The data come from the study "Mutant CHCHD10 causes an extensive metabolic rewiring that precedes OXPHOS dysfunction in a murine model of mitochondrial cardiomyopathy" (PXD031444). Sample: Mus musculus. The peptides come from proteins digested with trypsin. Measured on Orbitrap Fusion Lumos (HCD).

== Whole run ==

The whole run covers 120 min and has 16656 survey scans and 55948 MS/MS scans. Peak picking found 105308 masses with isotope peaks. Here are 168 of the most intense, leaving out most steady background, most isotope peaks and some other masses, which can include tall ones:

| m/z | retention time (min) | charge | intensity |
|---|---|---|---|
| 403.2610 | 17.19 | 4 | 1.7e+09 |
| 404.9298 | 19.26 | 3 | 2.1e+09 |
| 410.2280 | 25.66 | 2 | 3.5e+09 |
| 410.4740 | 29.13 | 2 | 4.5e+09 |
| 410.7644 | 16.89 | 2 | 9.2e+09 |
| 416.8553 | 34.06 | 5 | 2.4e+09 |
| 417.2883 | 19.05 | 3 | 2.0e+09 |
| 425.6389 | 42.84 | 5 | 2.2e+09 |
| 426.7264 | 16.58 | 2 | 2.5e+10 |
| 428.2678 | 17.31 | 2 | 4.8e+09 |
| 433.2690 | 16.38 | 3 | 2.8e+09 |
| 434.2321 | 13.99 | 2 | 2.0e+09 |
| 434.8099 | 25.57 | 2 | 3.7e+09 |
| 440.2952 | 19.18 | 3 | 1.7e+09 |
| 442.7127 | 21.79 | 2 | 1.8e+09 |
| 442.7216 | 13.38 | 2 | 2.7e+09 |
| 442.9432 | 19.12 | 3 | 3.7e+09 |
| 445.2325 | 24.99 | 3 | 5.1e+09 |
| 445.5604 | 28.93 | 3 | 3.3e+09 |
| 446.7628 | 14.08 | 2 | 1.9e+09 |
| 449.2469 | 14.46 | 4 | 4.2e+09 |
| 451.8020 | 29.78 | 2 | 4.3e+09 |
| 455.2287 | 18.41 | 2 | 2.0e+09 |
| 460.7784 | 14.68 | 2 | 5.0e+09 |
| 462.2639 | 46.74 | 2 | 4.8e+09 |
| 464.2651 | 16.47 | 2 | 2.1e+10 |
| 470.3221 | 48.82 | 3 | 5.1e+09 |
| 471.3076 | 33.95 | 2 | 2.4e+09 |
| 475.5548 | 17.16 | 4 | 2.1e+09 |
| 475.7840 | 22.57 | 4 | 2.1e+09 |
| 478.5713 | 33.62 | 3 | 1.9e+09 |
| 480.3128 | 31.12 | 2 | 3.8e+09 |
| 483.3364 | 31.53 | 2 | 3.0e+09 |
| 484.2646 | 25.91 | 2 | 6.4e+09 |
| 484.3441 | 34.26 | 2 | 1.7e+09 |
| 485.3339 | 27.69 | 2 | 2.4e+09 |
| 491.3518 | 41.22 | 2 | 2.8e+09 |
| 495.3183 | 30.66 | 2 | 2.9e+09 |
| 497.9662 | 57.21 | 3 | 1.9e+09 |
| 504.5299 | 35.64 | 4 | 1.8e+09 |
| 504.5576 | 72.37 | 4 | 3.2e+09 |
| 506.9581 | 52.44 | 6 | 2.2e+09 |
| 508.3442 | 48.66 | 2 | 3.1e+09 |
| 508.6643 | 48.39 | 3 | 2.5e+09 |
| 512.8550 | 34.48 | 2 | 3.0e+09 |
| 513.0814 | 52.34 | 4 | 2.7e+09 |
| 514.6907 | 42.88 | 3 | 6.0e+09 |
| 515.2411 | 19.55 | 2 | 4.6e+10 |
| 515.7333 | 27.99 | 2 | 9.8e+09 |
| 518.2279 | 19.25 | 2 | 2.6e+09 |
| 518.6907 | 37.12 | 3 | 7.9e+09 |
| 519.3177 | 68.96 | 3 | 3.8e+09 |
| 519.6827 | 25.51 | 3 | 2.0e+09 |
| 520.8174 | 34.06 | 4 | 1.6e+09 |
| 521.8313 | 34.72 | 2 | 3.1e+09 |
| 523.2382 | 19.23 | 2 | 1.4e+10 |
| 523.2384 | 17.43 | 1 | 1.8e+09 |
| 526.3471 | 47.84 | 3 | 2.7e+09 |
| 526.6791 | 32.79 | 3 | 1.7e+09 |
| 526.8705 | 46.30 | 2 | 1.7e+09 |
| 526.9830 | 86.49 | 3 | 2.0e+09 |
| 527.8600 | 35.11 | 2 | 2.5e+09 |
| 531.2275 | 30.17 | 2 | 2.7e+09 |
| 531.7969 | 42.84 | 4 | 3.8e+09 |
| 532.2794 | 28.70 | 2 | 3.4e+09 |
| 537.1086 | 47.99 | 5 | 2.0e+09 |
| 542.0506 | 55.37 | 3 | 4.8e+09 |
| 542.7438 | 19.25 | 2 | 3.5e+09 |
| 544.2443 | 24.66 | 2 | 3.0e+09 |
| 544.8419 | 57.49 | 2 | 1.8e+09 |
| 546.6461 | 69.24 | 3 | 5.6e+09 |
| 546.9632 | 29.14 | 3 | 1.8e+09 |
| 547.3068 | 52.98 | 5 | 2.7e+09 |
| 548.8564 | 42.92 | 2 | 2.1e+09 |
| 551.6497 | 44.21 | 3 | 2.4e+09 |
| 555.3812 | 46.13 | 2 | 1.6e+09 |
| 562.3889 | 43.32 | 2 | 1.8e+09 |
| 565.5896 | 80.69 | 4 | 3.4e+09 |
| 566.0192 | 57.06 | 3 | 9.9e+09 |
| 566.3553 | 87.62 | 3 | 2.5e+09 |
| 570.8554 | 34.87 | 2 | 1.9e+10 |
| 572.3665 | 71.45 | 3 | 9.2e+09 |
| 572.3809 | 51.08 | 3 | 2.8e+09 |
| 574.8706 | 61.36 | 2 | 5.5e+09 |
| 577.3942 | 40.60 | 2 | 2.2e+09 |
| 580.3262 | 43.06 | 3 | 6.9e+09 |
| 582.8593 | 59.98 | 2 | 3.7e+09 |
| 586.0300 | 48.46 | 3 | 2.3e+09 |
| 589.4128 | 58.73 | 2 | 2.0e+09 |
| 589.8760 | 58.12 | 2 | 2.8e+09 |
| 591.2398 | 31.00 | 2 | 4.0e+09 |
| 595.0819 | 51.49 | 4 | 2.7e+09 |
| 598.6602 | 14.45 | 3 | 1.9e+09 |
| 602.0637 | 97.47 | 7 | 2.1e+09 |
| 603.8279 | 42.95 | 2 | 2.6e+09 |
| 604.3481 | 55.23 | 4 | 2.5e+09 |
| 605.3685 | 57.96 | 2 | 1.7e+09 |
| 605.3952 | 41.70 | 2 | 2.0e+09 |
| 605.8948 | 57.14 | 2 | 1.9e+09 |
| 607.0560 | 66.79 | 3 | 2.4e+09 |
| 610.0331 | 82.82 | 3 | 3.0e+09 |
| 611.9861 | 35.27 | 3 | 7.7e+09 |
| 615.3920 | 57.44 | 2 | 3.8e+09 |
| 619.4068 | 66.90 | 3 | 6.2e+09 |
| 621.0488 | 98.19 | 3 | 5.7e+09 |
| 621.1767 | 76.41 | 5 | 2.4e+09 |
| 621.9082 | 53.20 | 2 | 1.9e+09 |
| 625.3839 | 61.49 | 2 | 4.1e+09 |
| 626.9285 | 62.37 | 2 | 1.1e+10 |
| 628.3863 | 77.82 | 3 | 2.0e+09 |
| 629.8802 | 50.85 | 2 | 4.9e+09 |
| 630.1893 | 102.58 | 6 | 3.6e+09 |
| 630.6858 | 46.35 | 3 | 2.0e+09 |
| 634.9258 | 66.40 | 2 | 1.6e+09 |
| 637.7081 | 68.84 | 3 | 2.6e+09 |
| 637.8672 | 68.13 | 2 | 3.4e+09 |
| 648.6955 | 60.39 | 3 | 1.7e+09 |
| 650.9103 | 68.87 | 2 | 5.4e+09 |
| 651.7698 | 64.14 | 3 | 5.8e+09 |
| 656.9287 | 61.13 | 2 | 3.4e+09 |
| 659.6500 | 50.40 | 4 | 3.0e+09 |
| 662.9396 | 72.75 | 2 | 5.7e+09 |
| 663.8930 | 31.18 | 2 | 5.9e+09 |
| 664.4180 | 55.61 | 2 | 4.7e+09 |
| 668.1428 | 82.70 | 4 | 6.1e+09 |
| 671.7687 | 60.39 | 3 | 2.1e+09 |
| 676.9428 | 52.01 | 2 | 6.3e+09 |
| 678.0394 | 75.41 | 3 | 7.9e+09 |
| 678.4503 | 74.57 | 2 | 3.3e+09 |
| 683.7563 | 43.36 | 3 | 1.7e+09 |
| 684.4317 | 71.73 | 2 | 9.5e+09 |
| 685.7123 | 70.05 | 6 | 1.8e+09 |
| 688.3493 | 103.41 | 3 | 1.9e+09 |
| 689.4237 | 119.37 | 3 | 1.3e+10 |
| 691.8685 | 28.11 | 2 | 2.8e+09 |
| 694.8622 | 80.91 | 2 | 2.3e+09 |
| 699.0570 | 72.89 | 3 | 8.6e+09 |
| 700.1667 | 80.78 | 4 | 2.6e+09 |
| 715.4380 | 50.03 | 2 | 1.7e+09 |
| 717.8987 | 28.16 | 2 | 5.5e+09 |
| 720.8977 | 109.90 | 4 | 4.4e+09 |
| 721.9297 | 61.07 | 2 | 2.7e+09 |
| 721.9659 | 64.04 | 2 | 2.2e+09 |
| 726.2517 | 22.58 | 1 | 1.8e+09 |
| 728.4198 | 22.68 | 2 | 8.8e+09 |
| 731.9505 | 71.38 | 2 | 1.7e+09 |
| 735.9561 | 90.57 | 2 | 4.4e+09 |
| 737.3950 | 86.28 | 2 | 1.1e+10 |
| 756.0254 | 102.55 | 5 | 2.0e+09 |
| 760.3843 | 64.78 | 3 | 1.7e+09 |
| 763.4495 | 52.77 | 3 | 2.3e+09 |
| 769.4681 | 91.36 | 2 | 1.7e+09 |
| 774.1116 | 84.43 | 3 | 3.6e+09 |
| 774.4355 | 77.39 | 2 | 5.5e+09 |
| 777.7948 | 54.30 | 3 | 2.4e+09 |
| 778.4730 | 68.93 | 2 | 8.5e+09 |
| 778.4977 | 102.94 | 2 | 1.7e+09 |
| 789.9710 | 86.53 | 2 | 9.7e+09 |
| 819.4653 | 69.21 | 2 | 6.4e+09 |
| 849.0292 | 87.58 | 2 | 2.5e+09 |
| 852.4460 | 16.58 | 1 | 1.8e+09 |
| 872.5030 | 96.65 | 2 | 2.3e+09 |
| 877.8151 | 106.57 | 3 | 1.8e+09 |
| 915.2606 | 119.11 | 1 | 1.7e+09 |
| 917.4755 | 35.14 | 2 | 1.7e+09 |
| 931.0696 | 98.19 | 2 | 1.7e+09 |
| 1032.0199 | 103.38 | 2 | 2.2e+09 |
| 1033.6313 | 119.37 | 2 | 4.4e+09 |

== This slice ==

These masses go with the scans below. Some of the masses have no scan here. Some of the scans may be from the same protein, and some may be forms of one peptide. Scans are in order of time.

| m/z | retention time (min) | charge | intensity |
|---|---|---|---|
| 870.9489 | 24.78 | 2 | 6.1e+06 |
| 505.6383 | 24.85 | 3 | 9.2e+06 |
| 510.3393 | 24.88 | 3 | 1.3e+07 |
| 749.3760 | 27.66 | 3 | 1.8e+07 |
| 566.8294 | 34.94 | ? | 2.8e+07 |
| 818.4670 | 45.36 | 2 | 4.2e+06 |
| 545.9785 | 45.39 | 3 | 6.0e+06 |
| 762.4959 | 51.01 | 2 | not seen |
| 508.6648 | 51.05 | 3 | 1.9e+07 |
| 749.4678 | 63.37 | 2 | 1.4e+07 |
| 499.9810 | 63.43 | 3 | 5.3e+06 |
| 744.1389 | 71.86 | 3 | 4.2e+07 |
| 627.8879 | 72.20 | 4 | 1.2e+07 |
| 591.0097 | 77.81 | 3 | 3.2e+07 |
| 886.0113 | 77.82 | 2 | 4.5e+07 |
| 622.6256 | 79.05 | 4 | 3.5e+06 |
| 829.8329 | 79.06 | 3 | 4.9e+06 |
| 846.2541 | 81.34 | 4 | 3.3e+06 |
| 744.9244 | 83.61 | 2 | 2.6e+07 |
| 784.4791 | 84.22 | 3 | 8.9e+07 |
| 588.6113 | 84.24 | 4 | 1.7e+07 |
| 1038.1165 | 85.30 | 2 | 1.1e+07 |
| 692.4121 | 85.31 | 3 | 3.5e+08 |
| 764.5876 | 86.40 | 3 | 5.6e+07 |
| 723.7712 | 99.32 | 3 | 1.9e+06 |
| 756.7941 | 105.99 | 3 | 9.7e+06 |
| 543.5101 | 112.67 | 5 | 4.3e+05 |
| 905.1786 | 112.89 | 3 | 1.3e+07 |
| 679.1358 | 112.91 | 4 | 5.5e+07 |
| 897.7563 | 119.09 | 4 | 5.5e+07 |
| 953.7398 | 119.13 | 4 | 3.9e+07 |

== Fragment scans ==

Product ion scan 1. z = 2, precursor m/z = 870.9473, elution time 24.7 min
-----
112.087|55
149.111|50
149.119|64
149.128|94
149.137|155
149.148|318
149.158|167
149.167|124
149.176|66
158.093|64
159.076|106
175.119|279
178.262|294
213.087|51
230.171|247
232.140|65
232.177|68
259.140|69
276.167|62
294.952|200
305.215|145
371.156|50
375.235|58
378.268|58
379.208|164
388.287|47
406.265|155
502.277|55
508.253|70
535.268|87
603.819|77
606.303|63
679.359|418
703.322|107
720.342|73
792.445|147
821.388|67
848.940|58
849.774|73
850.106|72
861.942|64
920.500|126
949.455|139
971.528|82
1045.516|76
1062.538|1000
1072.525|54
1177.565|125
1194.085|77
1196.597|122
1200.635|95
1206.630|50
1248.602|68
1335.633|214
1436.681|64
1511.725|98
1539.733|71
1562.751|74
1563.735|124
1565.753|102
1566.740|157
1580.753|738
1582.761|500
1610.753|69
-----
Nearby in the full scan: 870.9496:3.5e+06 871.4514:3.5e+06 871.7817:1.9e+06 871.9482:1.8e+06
Candidates:
* (+304.21)-TSADLQTNAC(+57.02)VTR, confident, 99%
From: Arsenite methyltransferase (As3mt, Q91WU5)
Peak identities:
175.12  y1 +R
276.17  y2 +T
375.24  y3 +V
535.27  y4 +C(+57.02)
606.30  y5 +A
720.34  y6 +N
821.39  y7 +T
949.46  y8 +Q
1062.54  y9 +L
1177.57  y10 +D
1248.60  y11 +A
1335.63  y12 +S
406.27  b1 +(+304.21)-T
679.36  b4 +SAD
792.45  b5 +L
920.50  b6 +Q
1206.63  b9 +TNA
158.09  y1-NH3
259.14  y2-NH3
703.32  y6-NH3
1045.52  y9-NH3
378.27  a1
861.94  prec-H2O++
112.09  imm. R-NH3
305.22  whole tag

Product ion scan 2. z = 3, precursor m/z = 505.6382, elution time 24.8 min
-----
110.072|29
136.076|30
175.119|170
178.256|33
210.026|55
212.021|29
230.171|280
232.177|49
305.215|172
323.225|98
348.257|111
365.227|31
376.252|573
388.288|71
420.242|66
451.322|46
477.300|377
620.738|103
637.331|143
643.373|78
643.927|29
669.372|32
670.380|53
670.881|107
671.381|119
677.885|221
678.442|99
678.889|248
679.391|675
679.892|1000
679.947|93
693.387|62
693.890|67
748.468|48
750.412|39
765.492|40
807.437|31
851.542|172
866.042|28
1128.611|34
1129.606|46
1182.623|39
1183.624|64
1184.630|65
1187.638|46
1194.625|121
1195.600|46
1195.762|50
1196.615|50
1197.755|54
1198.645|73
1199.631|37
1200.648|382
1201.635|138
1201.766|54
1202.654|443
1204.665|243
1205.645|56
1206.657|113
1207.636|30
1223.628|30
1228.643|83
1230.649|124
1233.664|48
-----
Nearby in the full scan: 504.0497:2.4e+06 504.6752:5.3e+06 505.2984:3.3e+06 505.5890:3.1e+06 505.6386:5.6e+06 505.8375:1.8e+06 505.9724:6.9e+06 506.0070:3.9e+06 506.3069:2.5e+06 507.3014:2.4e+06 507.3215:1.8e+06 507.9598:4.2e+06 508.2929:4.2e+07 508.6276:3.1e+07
Candidates:
* (+304.21)-GGSMLGTK(+304.21)R, probable, 90%
From: ATP-dependent 6-phosphofructokinase, liver type (Pfkl, P12382)
Peak identities:
175.12  y1 +R
765.49  y4 +GTK(+304.21)
637.33  b4
750.41  b5 +L
807.44  b6 +G
748.47  y4-NH3
305.22  whole tag

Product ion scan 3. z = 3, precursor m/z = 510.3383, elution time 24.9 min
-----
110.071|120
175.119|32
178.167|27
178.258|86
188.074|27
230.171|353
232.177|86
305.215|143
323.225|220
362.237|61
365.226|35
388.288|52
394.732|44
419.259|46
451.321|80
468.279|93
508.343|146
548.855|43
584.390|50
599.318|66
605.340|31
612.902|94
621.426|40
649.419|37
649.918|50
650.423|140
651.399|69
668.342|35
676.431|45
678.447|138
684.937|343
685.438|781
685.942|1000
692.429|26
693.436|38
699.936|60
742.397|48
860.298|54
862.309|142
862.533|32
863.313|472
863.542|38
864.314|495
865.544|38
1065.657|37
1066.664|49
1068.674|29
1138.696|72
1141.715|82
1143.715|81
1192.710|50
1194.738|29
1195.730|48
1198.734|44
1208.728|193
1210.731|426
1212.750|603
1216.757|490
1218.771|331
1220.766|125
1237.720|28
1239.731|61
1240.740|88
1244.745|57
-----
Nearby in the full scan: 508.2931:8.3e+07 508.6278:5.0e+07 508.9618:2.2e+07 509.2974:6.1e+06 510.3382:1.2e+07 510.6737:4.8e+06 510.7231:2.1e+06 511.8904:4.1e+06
Candidates:
* (+304.21)-GGK(+304.21)GLGK(+304.21), probable, 90%
From: Histone H4 (H4c1, P62806)
Peak identities:
451.32  y1 +K(+304.21)
508.34  y2 +G
621.43  y3 +L
678.45  y4 +G
584.39  y6++ +GK(+304.21)
362.24  b1 +(+304.21)-G
419.26  b2 +G
305.22  whole tag

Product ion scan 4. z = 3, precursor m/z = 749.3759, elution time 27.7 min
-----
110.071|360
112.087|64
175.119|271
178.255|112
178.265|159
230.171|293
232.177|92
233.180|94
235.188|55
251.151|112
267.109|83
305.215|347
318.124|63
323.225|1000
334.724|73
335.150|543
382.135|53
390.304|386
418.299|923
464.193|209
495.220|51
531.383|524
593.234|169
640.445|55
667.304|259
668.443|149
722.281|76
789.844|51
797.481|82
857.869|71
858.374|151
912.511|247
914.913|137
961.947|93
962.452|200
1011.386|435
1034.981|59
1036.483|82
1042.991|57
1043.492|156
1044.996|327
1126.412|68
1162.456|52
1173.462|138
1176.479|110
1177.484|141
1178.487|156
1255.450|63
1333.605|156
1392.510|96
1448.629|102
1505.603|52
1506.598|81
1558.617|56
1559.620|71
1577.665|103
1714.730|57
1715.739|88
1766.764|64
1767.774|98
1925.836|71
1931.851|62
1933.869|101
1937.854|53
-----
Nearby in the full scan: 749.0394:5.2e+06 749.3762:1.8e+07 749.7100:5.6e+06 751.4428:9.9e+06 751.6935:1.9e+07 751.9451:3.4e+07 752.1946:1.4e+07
Candidates: unidentified

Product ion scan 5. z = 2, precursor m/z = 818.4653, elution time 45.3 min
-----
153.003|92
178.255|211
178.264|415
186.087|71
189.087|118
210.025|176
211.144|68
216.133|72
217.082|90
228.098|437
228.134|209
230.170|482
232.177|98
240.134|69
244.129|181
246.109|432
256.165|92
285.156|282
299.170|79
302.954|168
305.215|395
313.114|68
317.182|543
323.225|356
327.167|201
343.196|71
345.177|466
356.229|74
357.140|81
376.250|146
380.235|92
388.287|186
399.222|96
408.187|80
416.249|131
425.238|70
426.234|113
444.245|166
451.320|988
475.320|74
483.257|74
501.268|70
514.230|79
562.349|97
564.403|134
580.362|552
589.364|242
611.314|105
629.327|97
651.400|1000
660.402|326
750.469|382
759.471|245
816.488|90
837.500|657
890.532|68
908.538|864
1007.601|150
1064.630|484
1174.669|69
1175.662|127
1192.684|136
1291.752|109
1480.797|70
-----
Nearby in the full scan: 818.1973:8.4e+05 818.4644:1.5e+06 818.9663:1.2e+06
Candidates:
* TSGVVQGVASVAEK(+304.21), confident, 99%
From: Beta-synuclein (Sncb, Q91ZZ3)
Peak identities:
451.32  y1 +K(+304.21)
580.36  y2 +E
651.40  y3 +A
750.47  y4 +V
837.50  y5 +S
908.54  y6 +A
1007.60  y7 +V
1064.63  y8 +G
1192.68  y9 +Q
1291.75  y10 +V
189.09  b2 +TS
246.11  b3 +G
345.18  b4 +V
444.25  b5 +V
629.33  b7 +QG
562.35  y2-H2O
890.53  y6-H2O
1174.67  y9-H2O
1175.66  y9-NH3
228.10  b3-H2O
327.17  b4-H2O
426.23  b5-H2O
611.31  b7-H2O
317.18  a4
416.25  a5
186.09  internal QG
228.13  internal VQ
244.13  internal SGV
256.17  internal GVV
285.16  internal VQG
343.20  internal SGVV
305.22  whole tag

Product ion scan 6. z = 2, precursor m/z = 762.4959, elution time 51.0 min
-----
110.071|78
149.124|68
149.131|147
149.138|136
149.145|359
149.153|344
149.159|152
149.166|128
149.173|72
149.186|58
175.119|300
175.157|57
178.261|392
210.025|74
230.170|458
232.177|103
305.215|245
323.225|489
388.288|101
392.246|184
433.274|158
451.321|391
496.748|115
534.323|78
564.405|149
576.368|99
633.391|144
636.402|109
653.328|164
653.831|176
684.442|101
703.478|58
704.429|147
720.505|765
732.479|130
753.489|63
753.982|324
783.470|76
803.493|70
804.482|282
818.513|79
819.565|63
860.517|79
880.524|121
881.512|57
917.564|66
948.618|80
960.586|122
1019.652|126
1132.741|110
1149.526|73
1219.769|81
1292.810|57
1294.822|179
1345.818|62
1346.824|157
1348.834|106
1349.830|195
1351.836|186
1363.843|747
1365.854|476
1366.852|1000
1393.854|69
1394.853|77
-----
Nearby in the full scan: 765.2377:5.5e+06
Candidates:
* (+304.21)-SLALDLK(+304.21)R, confident, 99%
From: Alpha-methylacyl-CoA racemase (Amacr, O09174)
Peak identities:
175.12  y1 +R
720.51  y3 +LK(+304.21)
948.62  y5 +LD
1019.65  y6 +A
1132.74  y7 +L
392.25  b1 +(+304.21)-S
576.37  b3 +LA
804.48  b5 +LD
917.56  b6 +L
703.48  y3-NH3
818.51  y4-NH3
753.49  prec-H2O++
753.98  prec-NH3++
305.22  whole tag

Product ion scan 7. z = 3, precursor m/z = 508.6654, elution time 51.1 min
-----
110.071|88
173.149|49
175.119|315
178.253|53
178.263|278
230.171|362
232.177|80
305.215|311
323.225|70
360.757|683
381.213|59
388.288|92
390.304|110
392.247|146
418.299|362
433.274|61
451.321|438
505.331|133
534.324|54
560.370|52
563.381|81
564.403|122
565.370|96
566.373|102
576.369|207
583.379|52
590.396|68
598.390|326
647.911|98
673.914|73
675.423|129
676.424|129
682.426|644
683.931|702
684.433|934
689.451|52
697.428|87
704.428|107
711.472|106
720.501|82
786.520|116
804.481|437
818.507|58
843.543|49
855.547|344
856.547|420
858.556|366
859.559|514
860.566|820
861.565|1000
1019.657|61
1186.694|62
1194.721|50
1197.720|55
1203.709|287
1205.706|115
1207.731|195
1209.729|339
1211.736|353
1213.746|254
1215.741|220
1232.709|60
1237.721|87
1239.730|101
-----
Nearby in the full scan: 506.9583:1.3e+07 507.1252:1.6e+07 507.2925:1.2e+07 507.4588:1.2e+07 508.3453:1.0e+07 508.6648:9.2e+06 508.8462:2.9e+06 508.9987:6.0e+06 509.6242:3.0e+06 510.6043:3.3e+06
The same neutral mass as scan 6, in a different charge state and at about the same time. Recurring here: scan 6's b1, b3, b5, y1, y3 and y6.
Candidates:
* (+304.21)-SLALDLK(+304.21)R, confident, 99%
From: Alpha-methylacyl-CoA racemase (Amacr, O09174)
Peak identities:
175.12  y1 +R
720.50  y3 +LK(+304.21)
360.76  y3++
1019.66  y6 +ALD
392.25  b1 +(+304.21)-S
505.33  b2 +L
576.37  b3 +A
689.45  b4 +L
804.48  b5 +D
590.40  y2-NH3
818.51  y4-NH3
305.22  whole tag

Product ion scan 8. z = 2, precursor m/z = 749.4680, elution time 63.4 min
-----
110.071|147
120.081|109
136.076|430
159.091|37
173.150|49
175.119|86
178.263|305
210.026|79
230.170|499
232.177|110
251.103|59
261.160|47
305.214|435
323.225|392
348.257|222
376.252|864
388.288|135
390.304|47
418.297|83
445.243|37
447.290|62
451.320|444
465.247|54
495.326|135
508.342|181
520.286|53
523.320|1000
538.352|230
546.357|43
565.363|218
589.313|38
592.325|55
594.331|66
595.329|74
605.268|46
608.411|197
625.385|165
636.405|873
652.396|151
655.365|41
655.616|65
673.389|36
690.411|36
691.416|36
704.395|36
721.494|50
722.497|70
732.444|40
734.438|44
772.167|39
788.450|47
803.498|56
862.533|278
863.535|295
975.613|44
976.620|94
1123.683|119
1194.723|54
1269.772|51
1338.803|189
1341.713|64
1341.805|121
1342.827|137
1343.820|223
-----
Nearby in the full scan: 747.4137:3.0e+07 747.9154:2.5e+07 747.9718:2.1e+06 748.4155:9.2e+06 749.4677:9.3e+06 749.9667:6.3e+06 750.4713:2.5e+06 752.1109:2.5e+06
Candidates:
* (+304.21)-AFILPSGGK(+304.21), confident, 99%
From: Corrinoid adenosyltransferase MMAB (Mmab, Q9D273)
Peak identities:
451.32  y1 +K(+304.21)
508.34  y2 +G
565.36  y3 +G
652.40  y4 +S
862.53  y6 +LP
975.61  y7 +I
376.25  b1 +(+304.21)-A
523.32  b2 +F
636.41  b3 +I
348.26  a1
495.33  a2
608.41  a3
261.16  internal FI
120.08  imm. F
305.21  whole tag
863.54  y6 M+1

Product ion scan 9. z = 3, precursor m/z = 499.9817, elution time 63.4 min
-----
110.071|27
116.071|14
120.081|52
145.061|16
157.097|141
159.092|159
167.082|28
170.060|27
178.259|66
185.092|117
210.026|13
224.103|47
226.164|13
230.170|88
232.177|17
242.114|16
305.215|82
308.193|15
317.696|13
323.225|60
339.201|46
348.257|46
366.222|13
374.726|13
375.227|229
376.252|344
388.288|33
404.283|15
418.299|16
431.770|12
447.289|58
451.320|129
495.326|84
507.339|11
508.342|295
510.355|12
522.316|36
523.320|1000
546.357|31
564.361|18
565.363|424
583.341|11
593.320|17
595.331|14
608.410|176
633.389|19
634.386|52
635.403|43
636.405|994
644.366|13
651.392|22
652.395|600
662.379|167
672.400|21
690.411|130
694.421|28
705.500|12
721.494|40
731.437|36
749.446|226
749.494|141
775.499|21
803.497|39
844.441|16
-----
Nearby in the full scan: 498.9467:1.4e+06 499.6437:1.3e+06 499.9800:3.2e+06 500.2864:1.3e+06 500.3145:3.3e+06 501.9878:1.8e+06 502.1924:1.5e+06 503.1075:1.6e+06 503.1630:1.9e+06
The same neutral mass as scan 8, at another charge and at about the same time. Shared peaks include scan 8's b1, b2, b3, y1, y2, y3 and y4.
Candidates:
* (+304.21)-AFILPSGGK(+304.21), confident, 99%
From: Corrinoid adenosyltransferase MMAB (Mmab, Q9D273)
Peak identities:
451.32  y1 +K(+304.21)
226.16  y1++
508.34  y2 +G
565.36  y3 +G
652.40  y4 +S
749.45  y5 +P
375.23  y5++
431.77  y6++ +L
376.25  b1 +(+304.21)-A
523.32  b2 +F
636.41  b3 +I
749.49  b4 +L
634.39  y4-H2O
317.70  y4-H2O++
731.44  y5-H2O
366.22  y5-H2O++
348.26  a1
495.33  a2
608.41  a3
721.49  a4
145.06  internal SG
157.10  internal PS-CO
167.08  internal PS-H2O
185.09  internal PS
224.10  internal PSG-H2O
242.11  internal PSG
120.08  imm. F
305.22  whole tag

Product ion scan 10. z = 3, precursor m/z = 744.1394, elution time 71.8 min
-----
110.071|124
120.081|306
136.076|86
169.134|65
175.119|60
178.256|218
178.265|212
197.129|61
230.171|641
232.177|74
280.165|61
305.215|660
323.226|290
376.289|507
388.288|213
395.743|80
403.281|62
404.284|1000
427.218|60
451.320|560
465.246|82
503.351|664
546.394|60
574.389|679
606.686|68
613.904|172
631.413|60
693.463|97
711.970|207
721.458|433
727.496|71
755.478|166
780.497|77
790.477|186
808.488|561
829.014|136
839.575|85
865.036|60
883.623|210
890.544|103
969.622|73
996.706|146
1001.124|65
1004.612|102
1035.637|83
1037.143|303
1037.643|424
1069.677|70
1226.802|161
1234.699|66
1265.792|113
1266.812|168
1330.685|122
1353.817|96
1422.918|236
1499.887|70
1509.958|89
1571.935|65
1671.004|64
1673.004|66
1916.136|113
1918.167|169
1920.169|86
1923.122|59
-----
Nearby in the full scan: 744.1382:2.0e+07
Candidates:
* (+304.21)-VVAFSPVTELK(+304.21)K(+304.21), confident, 99%
From: ATP-dependent 6-phosphofructokinase, liver type (Pfkl, P12382)
Peak identities:
451.32  y1 +K(+304.21)
883.62  y2 +K(+304.21)
996.71  y3 +L
1226.80  y5 +TE
613.90  y5++
1422.92  y7 +PV
711.97  y7++
1509.96  y8 +S
755.48  y8++
829.01  y9++ +F
404.28  b1 +(+304.21)-V
503.35  b2 +V
574.39  b3 +A
721.46  b4 +F
808.49  b5 +S
1004.61  b7 +PV
1234.70  b9 +TE
890.54  b11++ +LK(+304.21)
790.48  b5-H2O
376.29  a1
546.39  a3
693.46  a4
780.50  a5
169.13  internal PV-CO
197.13  internal PV
427.22  internal PVTE
120.08  imm. F
305.22  whole tag

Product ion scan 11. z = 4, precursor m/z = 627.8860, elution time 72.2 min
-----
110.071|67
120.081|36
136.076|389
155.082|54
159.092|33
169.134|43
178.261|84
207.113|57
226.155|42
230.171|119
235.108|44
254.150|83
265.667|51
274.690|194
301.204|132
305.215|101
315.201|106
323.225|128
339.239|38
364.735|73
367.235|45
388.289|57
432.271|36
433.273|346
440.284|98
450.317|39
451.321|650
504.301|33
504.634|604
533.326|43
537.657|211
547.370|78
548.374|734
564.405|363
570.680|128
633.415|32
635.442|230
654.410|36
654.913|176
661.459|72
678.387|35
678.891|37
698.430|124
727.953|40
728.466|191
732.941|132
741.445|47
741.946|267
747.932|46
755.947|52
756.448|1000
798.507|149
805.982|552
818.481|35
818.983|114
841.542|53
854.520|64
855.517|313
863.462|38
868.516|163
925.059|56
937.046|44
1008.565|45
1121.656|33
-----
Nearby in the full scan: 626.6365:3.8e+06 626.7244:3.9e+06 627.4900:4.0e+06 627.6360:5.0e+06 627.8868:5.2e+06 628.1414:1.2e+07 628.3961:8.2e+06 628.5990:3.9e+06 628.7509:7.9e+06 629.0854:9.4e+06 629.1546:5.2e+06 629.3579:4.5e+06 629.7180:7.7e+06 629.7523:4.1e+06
Candidates:
* (+304.21)-RK(+304.21)TVTAMDVVYALK(+304.21) with an M+1 precursor, confident, 99%
From: Histone H4 (H4c1, P62806)
Peak identities:
451.32  y1 +K(+304.21)
564.41  y2 +L
635.44  y3 +A
798.51  y4 +Y
547.37  b4++
633.42  b6++ +TA
756.45  b8++ +MD
504.63  b8+++
805.98  b9++ +V
537.66  b9+++
855.52  b10++ +V
570.68  b10+++
937.05  b11++ +Y
747.93  b8-NH3++
207.11  internal YA-CO
235.11  internal YA
136.08  imm. Y
305.22  whole tag

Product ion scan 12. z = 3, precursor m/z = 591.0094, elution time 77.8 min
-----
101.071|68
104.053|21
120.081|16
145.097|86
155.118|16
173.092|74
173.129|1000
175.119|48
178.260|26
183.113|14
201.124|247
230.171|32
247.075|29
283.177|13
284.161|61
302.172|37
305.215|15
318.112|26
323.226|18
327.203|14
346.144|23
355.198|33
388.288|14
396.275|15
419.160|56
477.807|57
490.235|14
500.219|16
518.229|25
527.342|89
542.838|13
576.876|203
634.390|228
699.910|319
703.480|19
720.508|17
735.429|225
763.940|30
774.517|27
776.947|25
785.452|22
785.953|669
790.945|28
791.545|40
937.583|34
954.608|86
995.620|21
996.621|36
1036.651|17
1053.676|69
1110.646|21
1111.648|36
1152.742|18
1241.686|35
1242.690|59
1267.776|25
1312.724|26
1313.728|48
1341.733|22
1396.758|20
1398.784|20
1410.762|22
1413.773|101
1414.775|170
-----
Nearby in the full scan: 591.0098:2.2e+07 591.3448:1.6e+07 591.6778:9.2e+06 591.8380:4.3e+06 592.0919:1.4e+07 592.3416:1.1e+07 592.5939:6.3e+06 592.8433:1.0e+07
Candidates:
* TVTAMDVVYALK(+304.21)R, confident, 99%
From: Histone H4 (H4c1, P62806)
Peak identities:
175.12  y1 +R
720.51  y3 +LK(+304.21)
791.55  y4 +A
396.28  y4++
954.61  y5 +Y
477.81  y5++
1053.68  y6 +V
527.34  y6++
1152.74  y7 +V
576.88  y7++
1267.78  y8 +D
634.39  y8++
699.91  y9++ +M
735.43  y10++ +A
785.95  y11++ +T
201.12  b2 +TV
302.17  b3 +T
703.48  y3-NH3
774.52  y4-NH3
937.58  y5-NH3
1036.65  y6-NH3
776.95  y11-H2O++
183.11  b2-H2O
284.16  b3-H2O
355.20  b4-H2O
173.13  a2
145.10  internal TA-CO
173.09  internal TA
247.08  internal MD
318.11  internal AMD
346.14  internal MDV
419.16  internal TAMD
104.05  imm. M
305.22  whole tag

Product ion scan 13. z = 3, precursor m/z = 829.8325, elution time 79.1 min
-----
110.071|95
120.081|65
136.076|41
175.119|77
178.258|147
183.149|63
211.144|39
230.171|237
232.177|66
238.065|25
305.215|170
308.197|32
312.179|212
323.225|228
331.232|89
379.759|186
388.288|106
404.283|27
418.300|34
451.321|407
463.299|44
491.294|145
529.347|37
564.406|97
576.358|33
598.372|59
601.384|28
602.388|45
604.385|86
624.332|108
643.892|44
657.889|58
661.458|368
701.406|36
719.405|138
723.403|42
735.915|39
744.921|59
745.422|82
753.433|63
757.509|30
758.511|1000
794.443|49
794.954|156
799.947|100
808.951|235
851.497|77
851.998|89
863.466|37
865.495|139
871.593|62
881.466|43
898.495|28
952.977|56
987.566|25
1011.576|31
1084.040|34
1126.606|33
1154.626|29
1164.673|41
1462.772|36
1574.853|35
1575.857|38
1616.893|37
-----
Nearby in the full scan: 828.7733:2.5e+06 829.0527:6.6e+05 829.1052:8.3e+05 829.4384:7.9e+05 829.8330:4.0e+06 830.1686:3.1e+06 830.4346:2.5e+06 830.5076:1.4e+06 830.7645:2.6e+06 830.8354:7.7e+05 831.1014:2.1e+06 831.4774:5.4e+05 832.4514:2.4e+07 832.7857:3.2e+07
Candidates:
* (+304.21)-WIDK(+304.21)YSSQLPPLK(+304.21), confident, 99%
From: Corrinoid adenosyltransferase MMAB (Mmab, Q9D273)
Peak identities:
451.32  y1 +K(+304.21)
564.41  y2 +L
661.46  y3 +P
331.23  y3++
758.51  y4 +P
379.76  y4++
871.59  y5 +L
491.29  b1 +(+304.21)-W
719.41  b3 +ID
576.36  b4++ +K(+304.21)
657.89  b5++ +Y
701.41  b6++ +S
744.92  b7++ +S
1616.89  b8 +Q
808.95  b8++
865.50  b9++ +L
735.92  b7-H2O++
799.95  b8-H2O++
463.30  a1
183.15  internal LP-CO
211.14  internal LP
308.20  internal LPP
136.08  imm. Y
305.22  whole tag
745.42  b7++ M+1

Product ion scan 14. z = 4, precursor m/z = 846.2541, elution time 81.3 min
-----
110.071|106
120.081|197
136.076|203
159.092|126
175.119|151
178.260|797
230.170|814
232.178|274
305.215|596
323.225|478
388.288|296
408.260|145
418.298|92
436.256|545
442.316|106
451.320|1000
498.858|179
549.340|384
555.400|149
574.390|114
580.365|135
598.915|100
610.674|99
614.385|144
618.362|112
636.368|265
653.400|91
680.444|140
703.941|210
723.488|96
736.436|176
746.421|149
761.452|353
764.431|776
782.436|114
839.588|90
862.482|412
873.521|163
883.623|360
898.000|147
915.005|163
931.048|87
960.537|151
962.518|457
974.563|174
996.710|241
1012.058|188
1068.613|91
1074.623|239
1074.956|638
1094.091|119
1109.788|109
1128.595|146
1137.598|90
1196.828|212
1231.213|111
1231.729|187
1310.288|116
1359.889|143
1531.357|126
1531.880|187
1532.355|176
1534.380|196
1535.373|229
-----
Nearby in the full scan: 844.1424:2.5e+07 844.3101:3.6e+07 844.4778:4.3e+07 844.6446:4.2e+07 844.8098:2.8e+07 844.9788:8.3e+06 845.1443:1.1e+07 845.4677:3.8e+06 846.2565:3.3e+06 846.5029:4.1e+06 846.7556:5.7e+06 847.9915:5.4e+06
Candidates:
* (+304.21)-MLSQPLK(+304.21)DSDAEVYSIIK(+304.21)K(+304.21), confident, 99%
From: Serine hydroxymethyltransferase, cytosolic (Shmt1, P50431)
Peak identities:
451.32  y1 +K(+304.21)
883.62  y2 +K(+304.21)
442.32  y2++
996.71  y3 +I
498.86  y3++
1109.79  y4 +I
555.40  y4++
1196.83  y5 +S
598.92  y5++
1359.89  y6 +Y
680.44  y6++
931.05  y11++
873.52  y15+++
436.26  b1 +(+304.21)-M
549.34  b2 +L
636.37  b3 +S
764.43  b4 +Q
974.56  b6 +PL
703.94  b7++ +K(+304.21)
761.45  b8++ +D
862.48  b10++ +SD
898.00  b11++ +A
962.52  b12++ +E
1012.06  b13++ +V
618.36  b3-H2O
746.42  b4-H2O
1128.60  b15-NH3++
408.26  a1
736.44  a4
960.54  internal PLK(+304.21)DSD
136.08  imm. Y
305.22  whole tag

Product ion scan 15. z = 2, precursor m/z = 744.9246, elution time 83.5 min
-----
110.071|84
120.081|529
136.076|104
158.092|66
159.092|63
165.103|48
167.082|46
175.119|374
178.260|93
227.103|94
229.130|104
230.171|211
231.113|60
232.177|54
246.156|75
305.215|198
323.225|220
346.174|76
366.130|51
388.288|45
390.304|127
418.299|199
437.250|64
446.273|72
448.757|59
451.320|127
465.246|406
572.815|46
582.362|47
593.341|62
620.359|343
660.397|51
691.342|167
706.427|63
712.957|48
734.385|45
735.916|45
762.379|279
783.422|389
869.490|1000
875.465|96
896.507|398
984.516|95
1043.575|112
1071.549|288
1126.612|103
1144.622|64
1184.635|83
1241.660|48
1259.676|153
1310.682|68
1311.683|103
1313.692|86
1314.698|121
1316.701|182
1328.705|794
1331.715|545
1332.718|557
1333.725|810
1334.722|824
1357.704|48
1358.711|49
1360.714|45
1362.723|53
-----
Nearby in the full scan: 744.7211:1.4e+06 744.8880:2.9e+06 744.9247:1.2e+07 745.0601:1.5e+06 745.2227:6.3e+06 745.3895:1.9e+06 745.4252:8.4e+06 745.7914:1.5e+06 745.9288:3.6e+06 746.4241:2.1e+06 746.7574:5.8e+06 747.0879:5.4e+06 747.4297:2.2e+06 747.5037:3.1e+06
Candidates:
* (+304.21)-LSDYLFTVAR, confident, 99%
From: Corrinoid adenosyltransferase MMAB (Mmab, Q9D273)
Peak identities:
175.12  y1 +R
246.16  y2 +A
446.27  y4 +TV
593.34  y5 +F
706.43  y6 +L
869.49  y7 +Y
984.52  y8 +D
1071.55  y9 +S
418.30  b1 +(+304.21)-L
620.36  b3 +SD
783.42  b4 +Y
896.51  b5 +L
1043.58  b6 +F
1144.62  b7 +T
158.09  y1-NH3
229.13  y2-NH3
1126.61  b7-H2O
390.30  a1
735.92  prec-H2O++
366.13  internal SDY
120.08  imm. F
136.08  imm. Y
305.22  whole tag

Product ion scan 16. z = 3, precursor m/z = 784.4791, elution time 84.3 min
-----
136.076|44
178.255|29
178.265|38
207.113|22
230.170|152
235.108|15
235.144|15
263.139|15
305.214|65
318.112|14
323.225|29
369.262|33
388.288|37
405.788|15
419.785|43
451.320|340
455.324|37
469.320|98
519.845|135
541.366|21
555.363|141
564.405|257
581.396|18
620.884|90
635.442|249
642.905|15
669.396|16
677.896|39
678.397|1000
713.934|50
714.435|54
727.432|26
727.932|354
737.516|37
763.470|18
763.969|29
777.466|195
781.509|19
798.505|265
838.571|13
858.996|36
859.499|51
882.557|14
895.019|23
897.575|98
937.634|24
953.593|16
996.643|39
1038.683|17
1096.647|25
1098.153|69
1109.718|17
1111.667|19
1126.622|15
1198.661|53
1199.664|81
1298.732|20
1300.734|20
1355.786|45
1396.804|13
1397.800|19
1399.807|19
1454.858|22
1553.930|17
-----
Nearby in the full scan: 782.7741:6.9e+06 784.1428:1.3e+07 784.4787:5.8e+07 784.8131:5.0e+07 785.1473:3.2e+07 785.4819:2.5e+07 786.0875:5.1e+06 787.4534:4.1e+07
Candidates:
* (+304.21)-K(+304.21)TVTAMDVVYALK(+304.21), confident, 99%
From: Histone H4 (H4c1, P62806)
Peak identities:
451.32  y1 +K(+304.21)
564.41  y2 +L
635.44  y3 +A
798.51  y4 +Y
897.58  y5 +V
996.64  y6 +V
1111.67  y7 +D
737.52  b1 +(+304.21)-K(+304.21)
369.26  b1++
838.57  b2 +T
419.79  b2++
937.63  b3 +V
469.32  b3++
1038.68  b4 +T
519.85  b4++
1109.72  b5 +A
555.36  b5++
620.88  b6++ +M
1355.79  b7 +D
678.40  b7++
1454.86  b8 +V
727.93  b8++
1553.93  b9 +V
777.47  b9++
859.00  b10++ +Y
669.40  b7-H2O++
207.11  internal YA-CO
235.11  internal YA
235.14  internal VY-CO
263.14  internal VY
318.11  internal AMD
136.08  imm. Y
305.21  whole tag
859.50  b10++ M+1

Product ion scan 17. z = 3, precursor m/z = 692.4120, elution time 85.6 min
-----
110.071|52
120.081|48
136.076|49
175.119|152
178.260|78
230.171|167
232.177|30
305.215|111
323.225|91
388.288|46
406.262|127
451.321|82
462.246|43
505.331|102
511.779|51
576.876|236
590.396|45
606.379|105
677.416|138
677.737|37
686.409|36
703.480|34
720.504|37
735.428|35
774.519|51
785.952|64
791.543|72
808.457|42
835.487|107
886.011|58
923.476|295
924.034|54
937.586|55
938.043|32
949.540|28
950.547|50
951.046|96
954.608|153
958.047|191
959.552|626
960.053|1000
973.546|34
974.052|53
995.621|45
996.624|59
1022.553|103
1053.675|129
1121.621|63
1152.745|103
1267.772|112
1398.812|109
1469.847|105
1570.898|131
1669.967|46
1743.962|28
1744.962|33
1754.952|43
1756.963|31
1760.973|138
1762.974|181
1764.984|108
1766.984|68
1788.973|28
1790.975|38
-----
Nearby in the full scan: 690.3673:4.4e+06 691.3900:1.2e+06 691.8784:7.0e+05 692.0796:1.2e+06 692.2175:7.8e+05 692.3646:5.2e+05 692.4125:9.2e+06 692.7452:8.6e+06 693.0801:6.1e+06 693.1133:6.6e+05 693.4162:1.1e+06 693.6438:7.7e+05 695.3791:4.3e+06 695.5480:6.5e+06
Against scan 12, this peptide measures about 304.21 Da heavier. Recurring here: that scan's y4, y5, y6, y7, y7++, y8, y10++ and y11++. Moved by the same mass: that scan's b2 to 505.33, b3 to 606.38.
Candidates:
* (+304.21)-TVTAMDVVYALK(+304.21)R, confident, 99%
From: Histone H4 (H4c1, P62806)
Peak identities:
175.12  y1 +R
720.50  y3 +LK(+304.21)
791.54  y4 +A
954.61  y5 +Y
1053.68  y6 +V
1152.75  y7 +V
576.88  y7++
1267.77  y8 +D
1398.81  y9 +M
1469.85  y10 +A
735.43  y10++
1570.90  y11 +T
785.95  y11++
1669.97  y12 +V
835.49  y12++
406.26  b1 +(+304.21)-T
505.33  b2 +V
606.38  b3 +T
677.42  b4 +A
808.46  b5 +M
923.48  b6 +D
1022.55  b7 +V
1121.62  b8 +V
590.40  y2-NH3
703.48  y3-NH3
774.52  y4-NH3
937.59  y5-NH3
686.41  prec-H2O+++
136.08  imm. Y
305.22  whole tag

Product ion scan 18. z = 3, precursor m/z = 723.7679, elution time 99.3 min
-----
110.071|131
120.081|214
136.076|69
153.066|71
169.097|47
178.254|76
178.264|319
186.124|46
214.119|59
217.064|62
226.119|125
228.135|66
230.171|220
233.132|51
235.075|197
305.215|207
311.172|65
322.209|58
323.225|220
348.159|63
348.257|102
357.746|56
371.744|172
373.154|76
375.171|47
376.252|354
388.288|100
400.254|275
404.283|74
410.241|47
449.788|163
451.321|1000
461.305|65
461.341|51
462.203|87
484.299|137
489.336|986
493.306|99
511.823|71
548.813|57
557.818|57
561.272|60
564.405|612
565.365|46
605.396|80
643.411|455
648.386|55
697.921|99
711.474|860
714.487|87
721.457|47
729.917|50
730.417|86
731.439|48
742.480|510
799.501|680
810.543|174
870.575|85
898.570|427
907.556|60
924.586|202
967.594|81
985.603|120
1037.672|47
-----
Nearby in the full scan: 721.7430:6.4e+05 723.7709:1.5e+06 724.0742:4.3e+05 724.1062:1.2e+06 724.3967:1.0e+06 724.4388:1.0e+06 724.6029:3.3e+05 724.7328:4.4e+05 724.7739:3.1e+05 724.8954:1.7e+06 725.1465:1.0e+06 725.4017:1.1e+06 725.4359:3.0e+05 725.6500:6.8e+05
Candidates:
* (+304.21)-ALPGVGVSM(+15.99)LNVFLK(+304.21), confident, 99%
From: Cytochrome c oxidase subunit 6A1, mitochondrial (Cox6a1, P43024)
Peak identities:
451.32  y1 +K(+304.21)
564.41  y2 +L
711.47  y3 +F
810.54  y4 +V
924.59  y5 +N
1037.67  y6 +L
376.25  b1 +(+304.21)-A
489.34  b2 +L
643.41  b4 +PG
742.48  b5 +V
799.50  b6 +G
898.57  b7 +V
985.60  b8 +S
907.56  y5-NH3
967.59  b8-H2O
348.26  a1
461.34  a2
714.49  a5
870.58  a7
186.12  internal NV-CO
214.12  internal NV
217.06  internal SM(+15.99)-H2O
228.14  internal LN
235.08  internal SM(+15.99)
311.17  internal PGVG
348.16  internal SM(+15.99)L
375.17  internal M(+15.99)LN
410.24  internal PGVGV
462.20  internal SM(+15.99)LN
120.08  imm. F
305.22  whole tag

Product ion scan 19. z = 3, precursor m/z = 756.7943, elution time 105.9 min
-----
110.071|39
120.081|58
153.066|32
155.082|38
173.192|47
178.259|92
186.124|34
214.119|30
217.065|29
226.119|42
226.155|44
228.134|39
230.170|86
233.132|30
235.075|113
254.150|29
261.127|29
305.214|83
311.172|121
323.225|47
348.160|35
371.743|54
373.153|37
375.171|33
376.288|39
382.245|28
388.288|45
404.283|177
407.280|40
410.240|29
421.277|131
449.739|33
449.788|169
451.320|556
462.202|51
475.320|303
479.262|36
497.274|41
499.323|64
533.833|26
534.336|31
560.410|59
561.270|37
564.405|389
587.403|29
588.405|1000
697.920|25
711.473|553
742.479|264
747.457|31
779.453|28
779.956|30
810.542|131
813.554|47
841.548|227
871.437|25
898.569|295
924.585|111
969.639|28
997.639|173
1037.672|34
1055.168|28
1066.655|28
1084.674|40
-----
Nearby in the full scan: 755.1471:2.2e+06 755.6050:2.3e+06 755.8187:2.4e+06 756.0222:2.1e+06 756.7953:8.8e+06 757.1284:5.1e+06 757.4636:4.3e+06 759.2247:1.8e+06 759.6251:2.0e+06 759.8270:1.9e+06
Compared with scan 18, the neutral mass is about 99.08 Da heavier. Shared peaks include scan 18's y1, y2, y3, y4, y5 and y6. Moved by the same mass: that scan's b1 to 475.32 (b2 here), b2 to 588.41 (b3 here), b4 to 742.48 (b5 here), b5 to 841.55 (b6 here), b6 to 898.57 (b7 here).
Candidates:
* (+304.21)-VALPGVGVSM(+15.99)LNVFLK(+304.21), confident, 99%
From: Cytochrome c oxidase subunit 6A1, mitochondrial (Cox6a1, P43024)
Peak identities:
451.32  y1 +K(+304.21)
564.41  y2 +L
711.47  y3 +F
810.54  y4 +V
924.59  y5 +N
1037.67  y6 +L
404.28  b1 +(+304.21)-V
475.32  b2 +A
588.41  b3 +L
742.48  b5 +PG
841.55  b6 +V
898.57  b7 +G
997.64  b8 +V
1084.67  b9 +S
1066.66  b9-H2O
376.29  a1
560.41  a3
813.55  a6
969.64  a8
155.08  internal PG
186.12  internal NV-CO
214.12  internal NV
217.07  internal SM(+15.99)-H2O
228.13  internal LN
233.13  internal M(+15.99)L-CO
235.08  internal SM(+15.99)
254.15  internal PGV
261.13  internal M(+15.99)L
311.17  internal PGVG
348.16  internal SM(+15.99)L
375.17  internal M(+15.99)LN
410.24  internal PGVGV
462.20  internal SM(+15.99)LN
497.27  internal PGVGVS
120.08  imm. F
305.21  whole tag

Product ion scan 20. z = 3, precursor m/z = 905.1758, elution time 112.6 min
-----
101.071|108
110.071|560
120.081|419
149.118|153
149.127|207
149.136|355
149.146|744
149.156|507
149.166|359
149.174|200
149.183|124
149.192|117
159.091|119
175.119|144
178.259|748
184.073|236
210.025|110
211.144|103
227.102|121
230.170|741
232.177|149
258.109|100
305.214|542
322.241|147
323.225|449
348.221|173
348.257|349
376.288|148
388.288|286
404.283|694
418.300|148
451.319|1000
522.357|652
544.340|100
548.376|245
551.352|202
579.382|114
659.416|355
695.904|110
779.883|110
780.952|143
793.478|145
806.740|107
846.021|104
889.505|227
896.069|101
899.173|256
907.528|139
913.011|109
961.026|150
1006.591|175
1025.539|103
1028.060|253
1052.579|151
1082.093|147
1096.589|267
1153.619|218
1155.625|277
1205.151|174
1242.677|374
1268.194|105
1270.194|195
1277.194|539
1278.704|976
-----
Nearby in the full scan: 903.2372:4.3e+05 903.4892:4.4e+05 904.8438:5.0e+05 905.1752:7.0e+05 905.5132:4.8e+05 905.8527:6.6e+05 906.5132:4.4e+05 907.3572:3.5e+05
Candidates:
* (+304.21)-VFLENVIRDAVTYTEHAK(+304.21), confident, 99%
From: Histone H4 (H4c1, P62806)
Peak identities:
451.32  y1 +K(+304.21)
522.36  y2 +A
659.42  y3 +H
889.51  y5 +TE
1052.58  y6 +Y
1153.62  y7 +T
961.03  y14++
1025.54  y15++ +E
1082.09  y16++ +L
1155.63  y17++ +F
404.28  b1 +(+304.21)-V
551.35  b2 +F
793.48  b4 +LE
907.53  b5 +N
1006.59  b6 +V
695.90  b9++ +IRD
780.95  b11++ +AV
913.01  b13++ +TY
1028.06  b15++ +TE
1096.59  b16++ +H
376.29  a1
899.17  prec-H2O+++
110.07  imm. H
120.08  imm. F
305.21  whole tag

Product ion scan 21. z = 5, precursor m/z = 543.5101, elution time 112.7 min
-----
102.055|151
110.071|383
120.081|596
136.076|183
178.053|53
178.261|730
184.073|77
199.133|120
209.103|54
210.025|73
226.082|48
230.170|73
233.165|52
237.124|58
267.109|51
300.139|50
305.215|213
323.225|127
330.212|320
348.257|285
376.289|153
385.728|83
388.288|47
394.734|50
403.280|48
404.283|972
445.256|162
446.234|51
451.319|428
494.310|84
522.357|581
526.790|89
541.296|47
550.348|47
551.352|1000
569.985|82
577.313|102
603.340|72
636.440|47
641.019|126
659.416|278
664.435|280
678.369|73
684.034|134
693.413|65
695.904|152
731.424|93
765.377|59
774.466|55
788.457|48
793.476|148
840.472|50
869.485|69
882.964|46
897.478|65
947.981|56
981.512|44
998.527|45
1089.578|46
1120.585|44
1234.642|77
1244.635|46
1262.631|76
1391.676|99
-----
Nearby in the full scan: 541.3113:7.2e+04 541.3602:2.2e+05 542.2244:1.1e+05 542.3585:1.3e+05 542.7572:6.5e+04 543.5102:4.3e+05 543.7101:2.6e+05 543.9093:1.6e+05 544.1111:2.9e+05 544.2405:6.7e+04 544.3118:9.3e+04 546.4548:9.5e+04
Same neutral mass as scan 20, at another charge and at about the same time. The peaks in common include that scan's b1, b2, b4, b9++, y1, y2 and y3.
Candidates:
* (+304.21)-VFLENVIRDAVTYTEHAK(+304.21), confident, 99%
From: Histone H4 (H4c1, P62806)
Peak identities:
451.32  y1 +K(+304.21)
522.36  y2 +A
659.42  y3 +H
330.21  y3++
788.46  y4 +E
394.73  y4++
445.26  y5++ +T
526.79  y6++ +Y
577.31  y7++ +T
569.99  y12+++
641.02  y14+++ +NV
684.03  y15+++ +E
404.28  b1 +(+304.21)-V
551.35  b2 +F
664.44  b3 +L
793.48  b4 +E
695.90  b9++
731.42  b10++ +A
385.73  y4-H2O++
376.29  a1
636.44  a3
209.10  internal HA
267.11  internal EH
102.06  imm. E
110.07  imm. H
120.08  imm. F
136.08  imm. Y
305.22  whole tag

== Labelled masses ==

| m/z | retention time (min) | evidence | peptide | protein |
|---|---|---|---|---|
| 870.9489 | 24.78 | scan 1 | (+304.21)-TSADLQTNAC(+57.02)VTR | As3mt |
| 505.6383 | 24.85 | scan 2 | (+304.21)-GGSMLGTK(+304.21)R | Pfkl |
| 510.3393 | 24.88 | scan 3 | (+304.21)-GGK(+304.21)GLGK(+304.21) | H4c1 |
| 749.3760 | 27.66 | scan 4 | not assigned | - |
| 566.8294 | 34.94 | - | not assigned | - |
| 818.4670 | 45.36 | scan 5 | TSGVVQGVASVAEK(+304.21) | Sncb |
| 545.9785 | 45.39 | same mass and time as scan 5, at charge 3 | TSGVVQGVASVAEK(+304.21) | Sncb |
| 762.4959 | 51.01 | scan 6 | (+304.21)-SLALDLK(+304.21)R | Amacr |
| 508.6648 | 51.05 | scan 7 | (+304.21)-SLALDLK(+304.21)R | Amacr |
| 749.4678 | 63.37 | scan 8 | (+304.21)-AFILPSGGK(+304.21) | Mmab |
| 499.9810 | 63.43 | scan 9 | (+304.21)-AFILPSGGK(+304.21) | Mmab |
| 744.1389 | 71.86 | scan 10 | (+304.21)-VVAFSPVTELK(+304.21)K(+304.21) | Pfkl |
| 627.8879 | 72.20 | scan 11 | (+304.21)-RK(+304.21)TVTAMDVVYALK(+304.21) with an M+1 precursor | H4c1 |
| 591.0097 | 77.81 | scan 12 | TVTAMDVVYALK(+304.21)R | H4c1 |
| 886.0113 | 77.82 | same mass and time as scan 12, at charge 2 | TVTAMDVVYALK(+304.21)R | H4c1 |
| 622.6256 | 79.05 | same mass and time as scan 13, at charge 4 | (+304.21)-WIDK(+304.21)YSSQLPPLK(+304.21) | Mmab |
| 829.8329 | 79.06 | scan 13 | (+304.21)-WIDK(+304.21)YSSQLPPLK(+304.21) | Mmab |
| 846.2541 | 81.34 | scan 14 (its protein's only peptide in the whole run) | (+304.21)-MLSQPLK(+304.21)DSDAEVYSIIK(+304.21)K(+304.21) | Shmt1 (rests on one peptide) |
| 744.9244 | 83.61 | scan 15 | (+304.21)-LSDYLFTVAR | Mmab |
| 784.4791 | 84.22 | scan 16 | (+304.21)-K(+304.21)TVTAMDVVYALK(+304.21) | H4c1 |
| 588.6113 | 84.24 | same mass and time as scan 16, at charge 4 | (+304.21)-K(+304.21)TVTAMDVVYALK(+304.21) | H4c1 |
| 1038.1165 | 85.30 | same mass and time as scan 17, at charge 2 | (+304.21)-TVTAMDVVYALK(+304.21)R | H4c1 |
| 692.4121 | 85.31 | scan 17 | (+304.21)-TVTAMDVVYALK(+304.21)R | H4c1 |
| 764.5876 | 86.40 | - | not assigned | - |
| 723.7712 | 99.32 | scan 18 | (+304.21)-ALPGVGVSM(+15.99)LNVFLK(+304.21) | Cox6a1 |
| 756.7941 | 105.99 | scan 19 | (+304.21)-VALPGVGVSM(+15.99)LNVFLK(+304.21) | Cox6a1 |
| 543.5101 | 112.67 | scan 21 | (+304.21)-VFLENVIRDAVTYTEHAK(+304.21) | H4c1 |
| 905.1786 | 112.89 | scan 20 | (+304.21)-VFLENVIRDAVTYTEHAK(+304.21) | H4c1 |
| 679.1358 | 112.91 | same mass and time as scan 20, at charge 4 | (+304.21)-VFLENVIRDAVTYTEHAK(+304.21) | H4c1 |
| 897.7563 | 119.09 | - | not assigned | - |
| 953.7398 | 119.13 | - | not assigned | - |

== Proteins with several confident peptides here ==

- Scans 2 and 10: 2 peptides of ATP-dependent 6-phosphofructokinase, liver type (Pfkl, P12382). These scans cover residues 462-470 and 716-727 of its 780 residues.
- Scans 3, 11, 12, 16, 17, 20 and 21: 5 peptides of Histone H4 (H4c1, P62806). These scans cover residues 7-13 and 61-93 of its 103 residues.
- Scans 8, 9, 13 and 15: 3 peptides of Corrinoid adenosyltransferase MMAB (Mmab, Q9D273). These scans cover residues 150-171 and 210-219 of its 237 residues.
- Scans 18 and 19: 2 peptides of Cytochrome c oxidase subunit 6A1, mitochondrial (Cox6a1, P43024). These scans cover residues 47-62 of its 111 residues.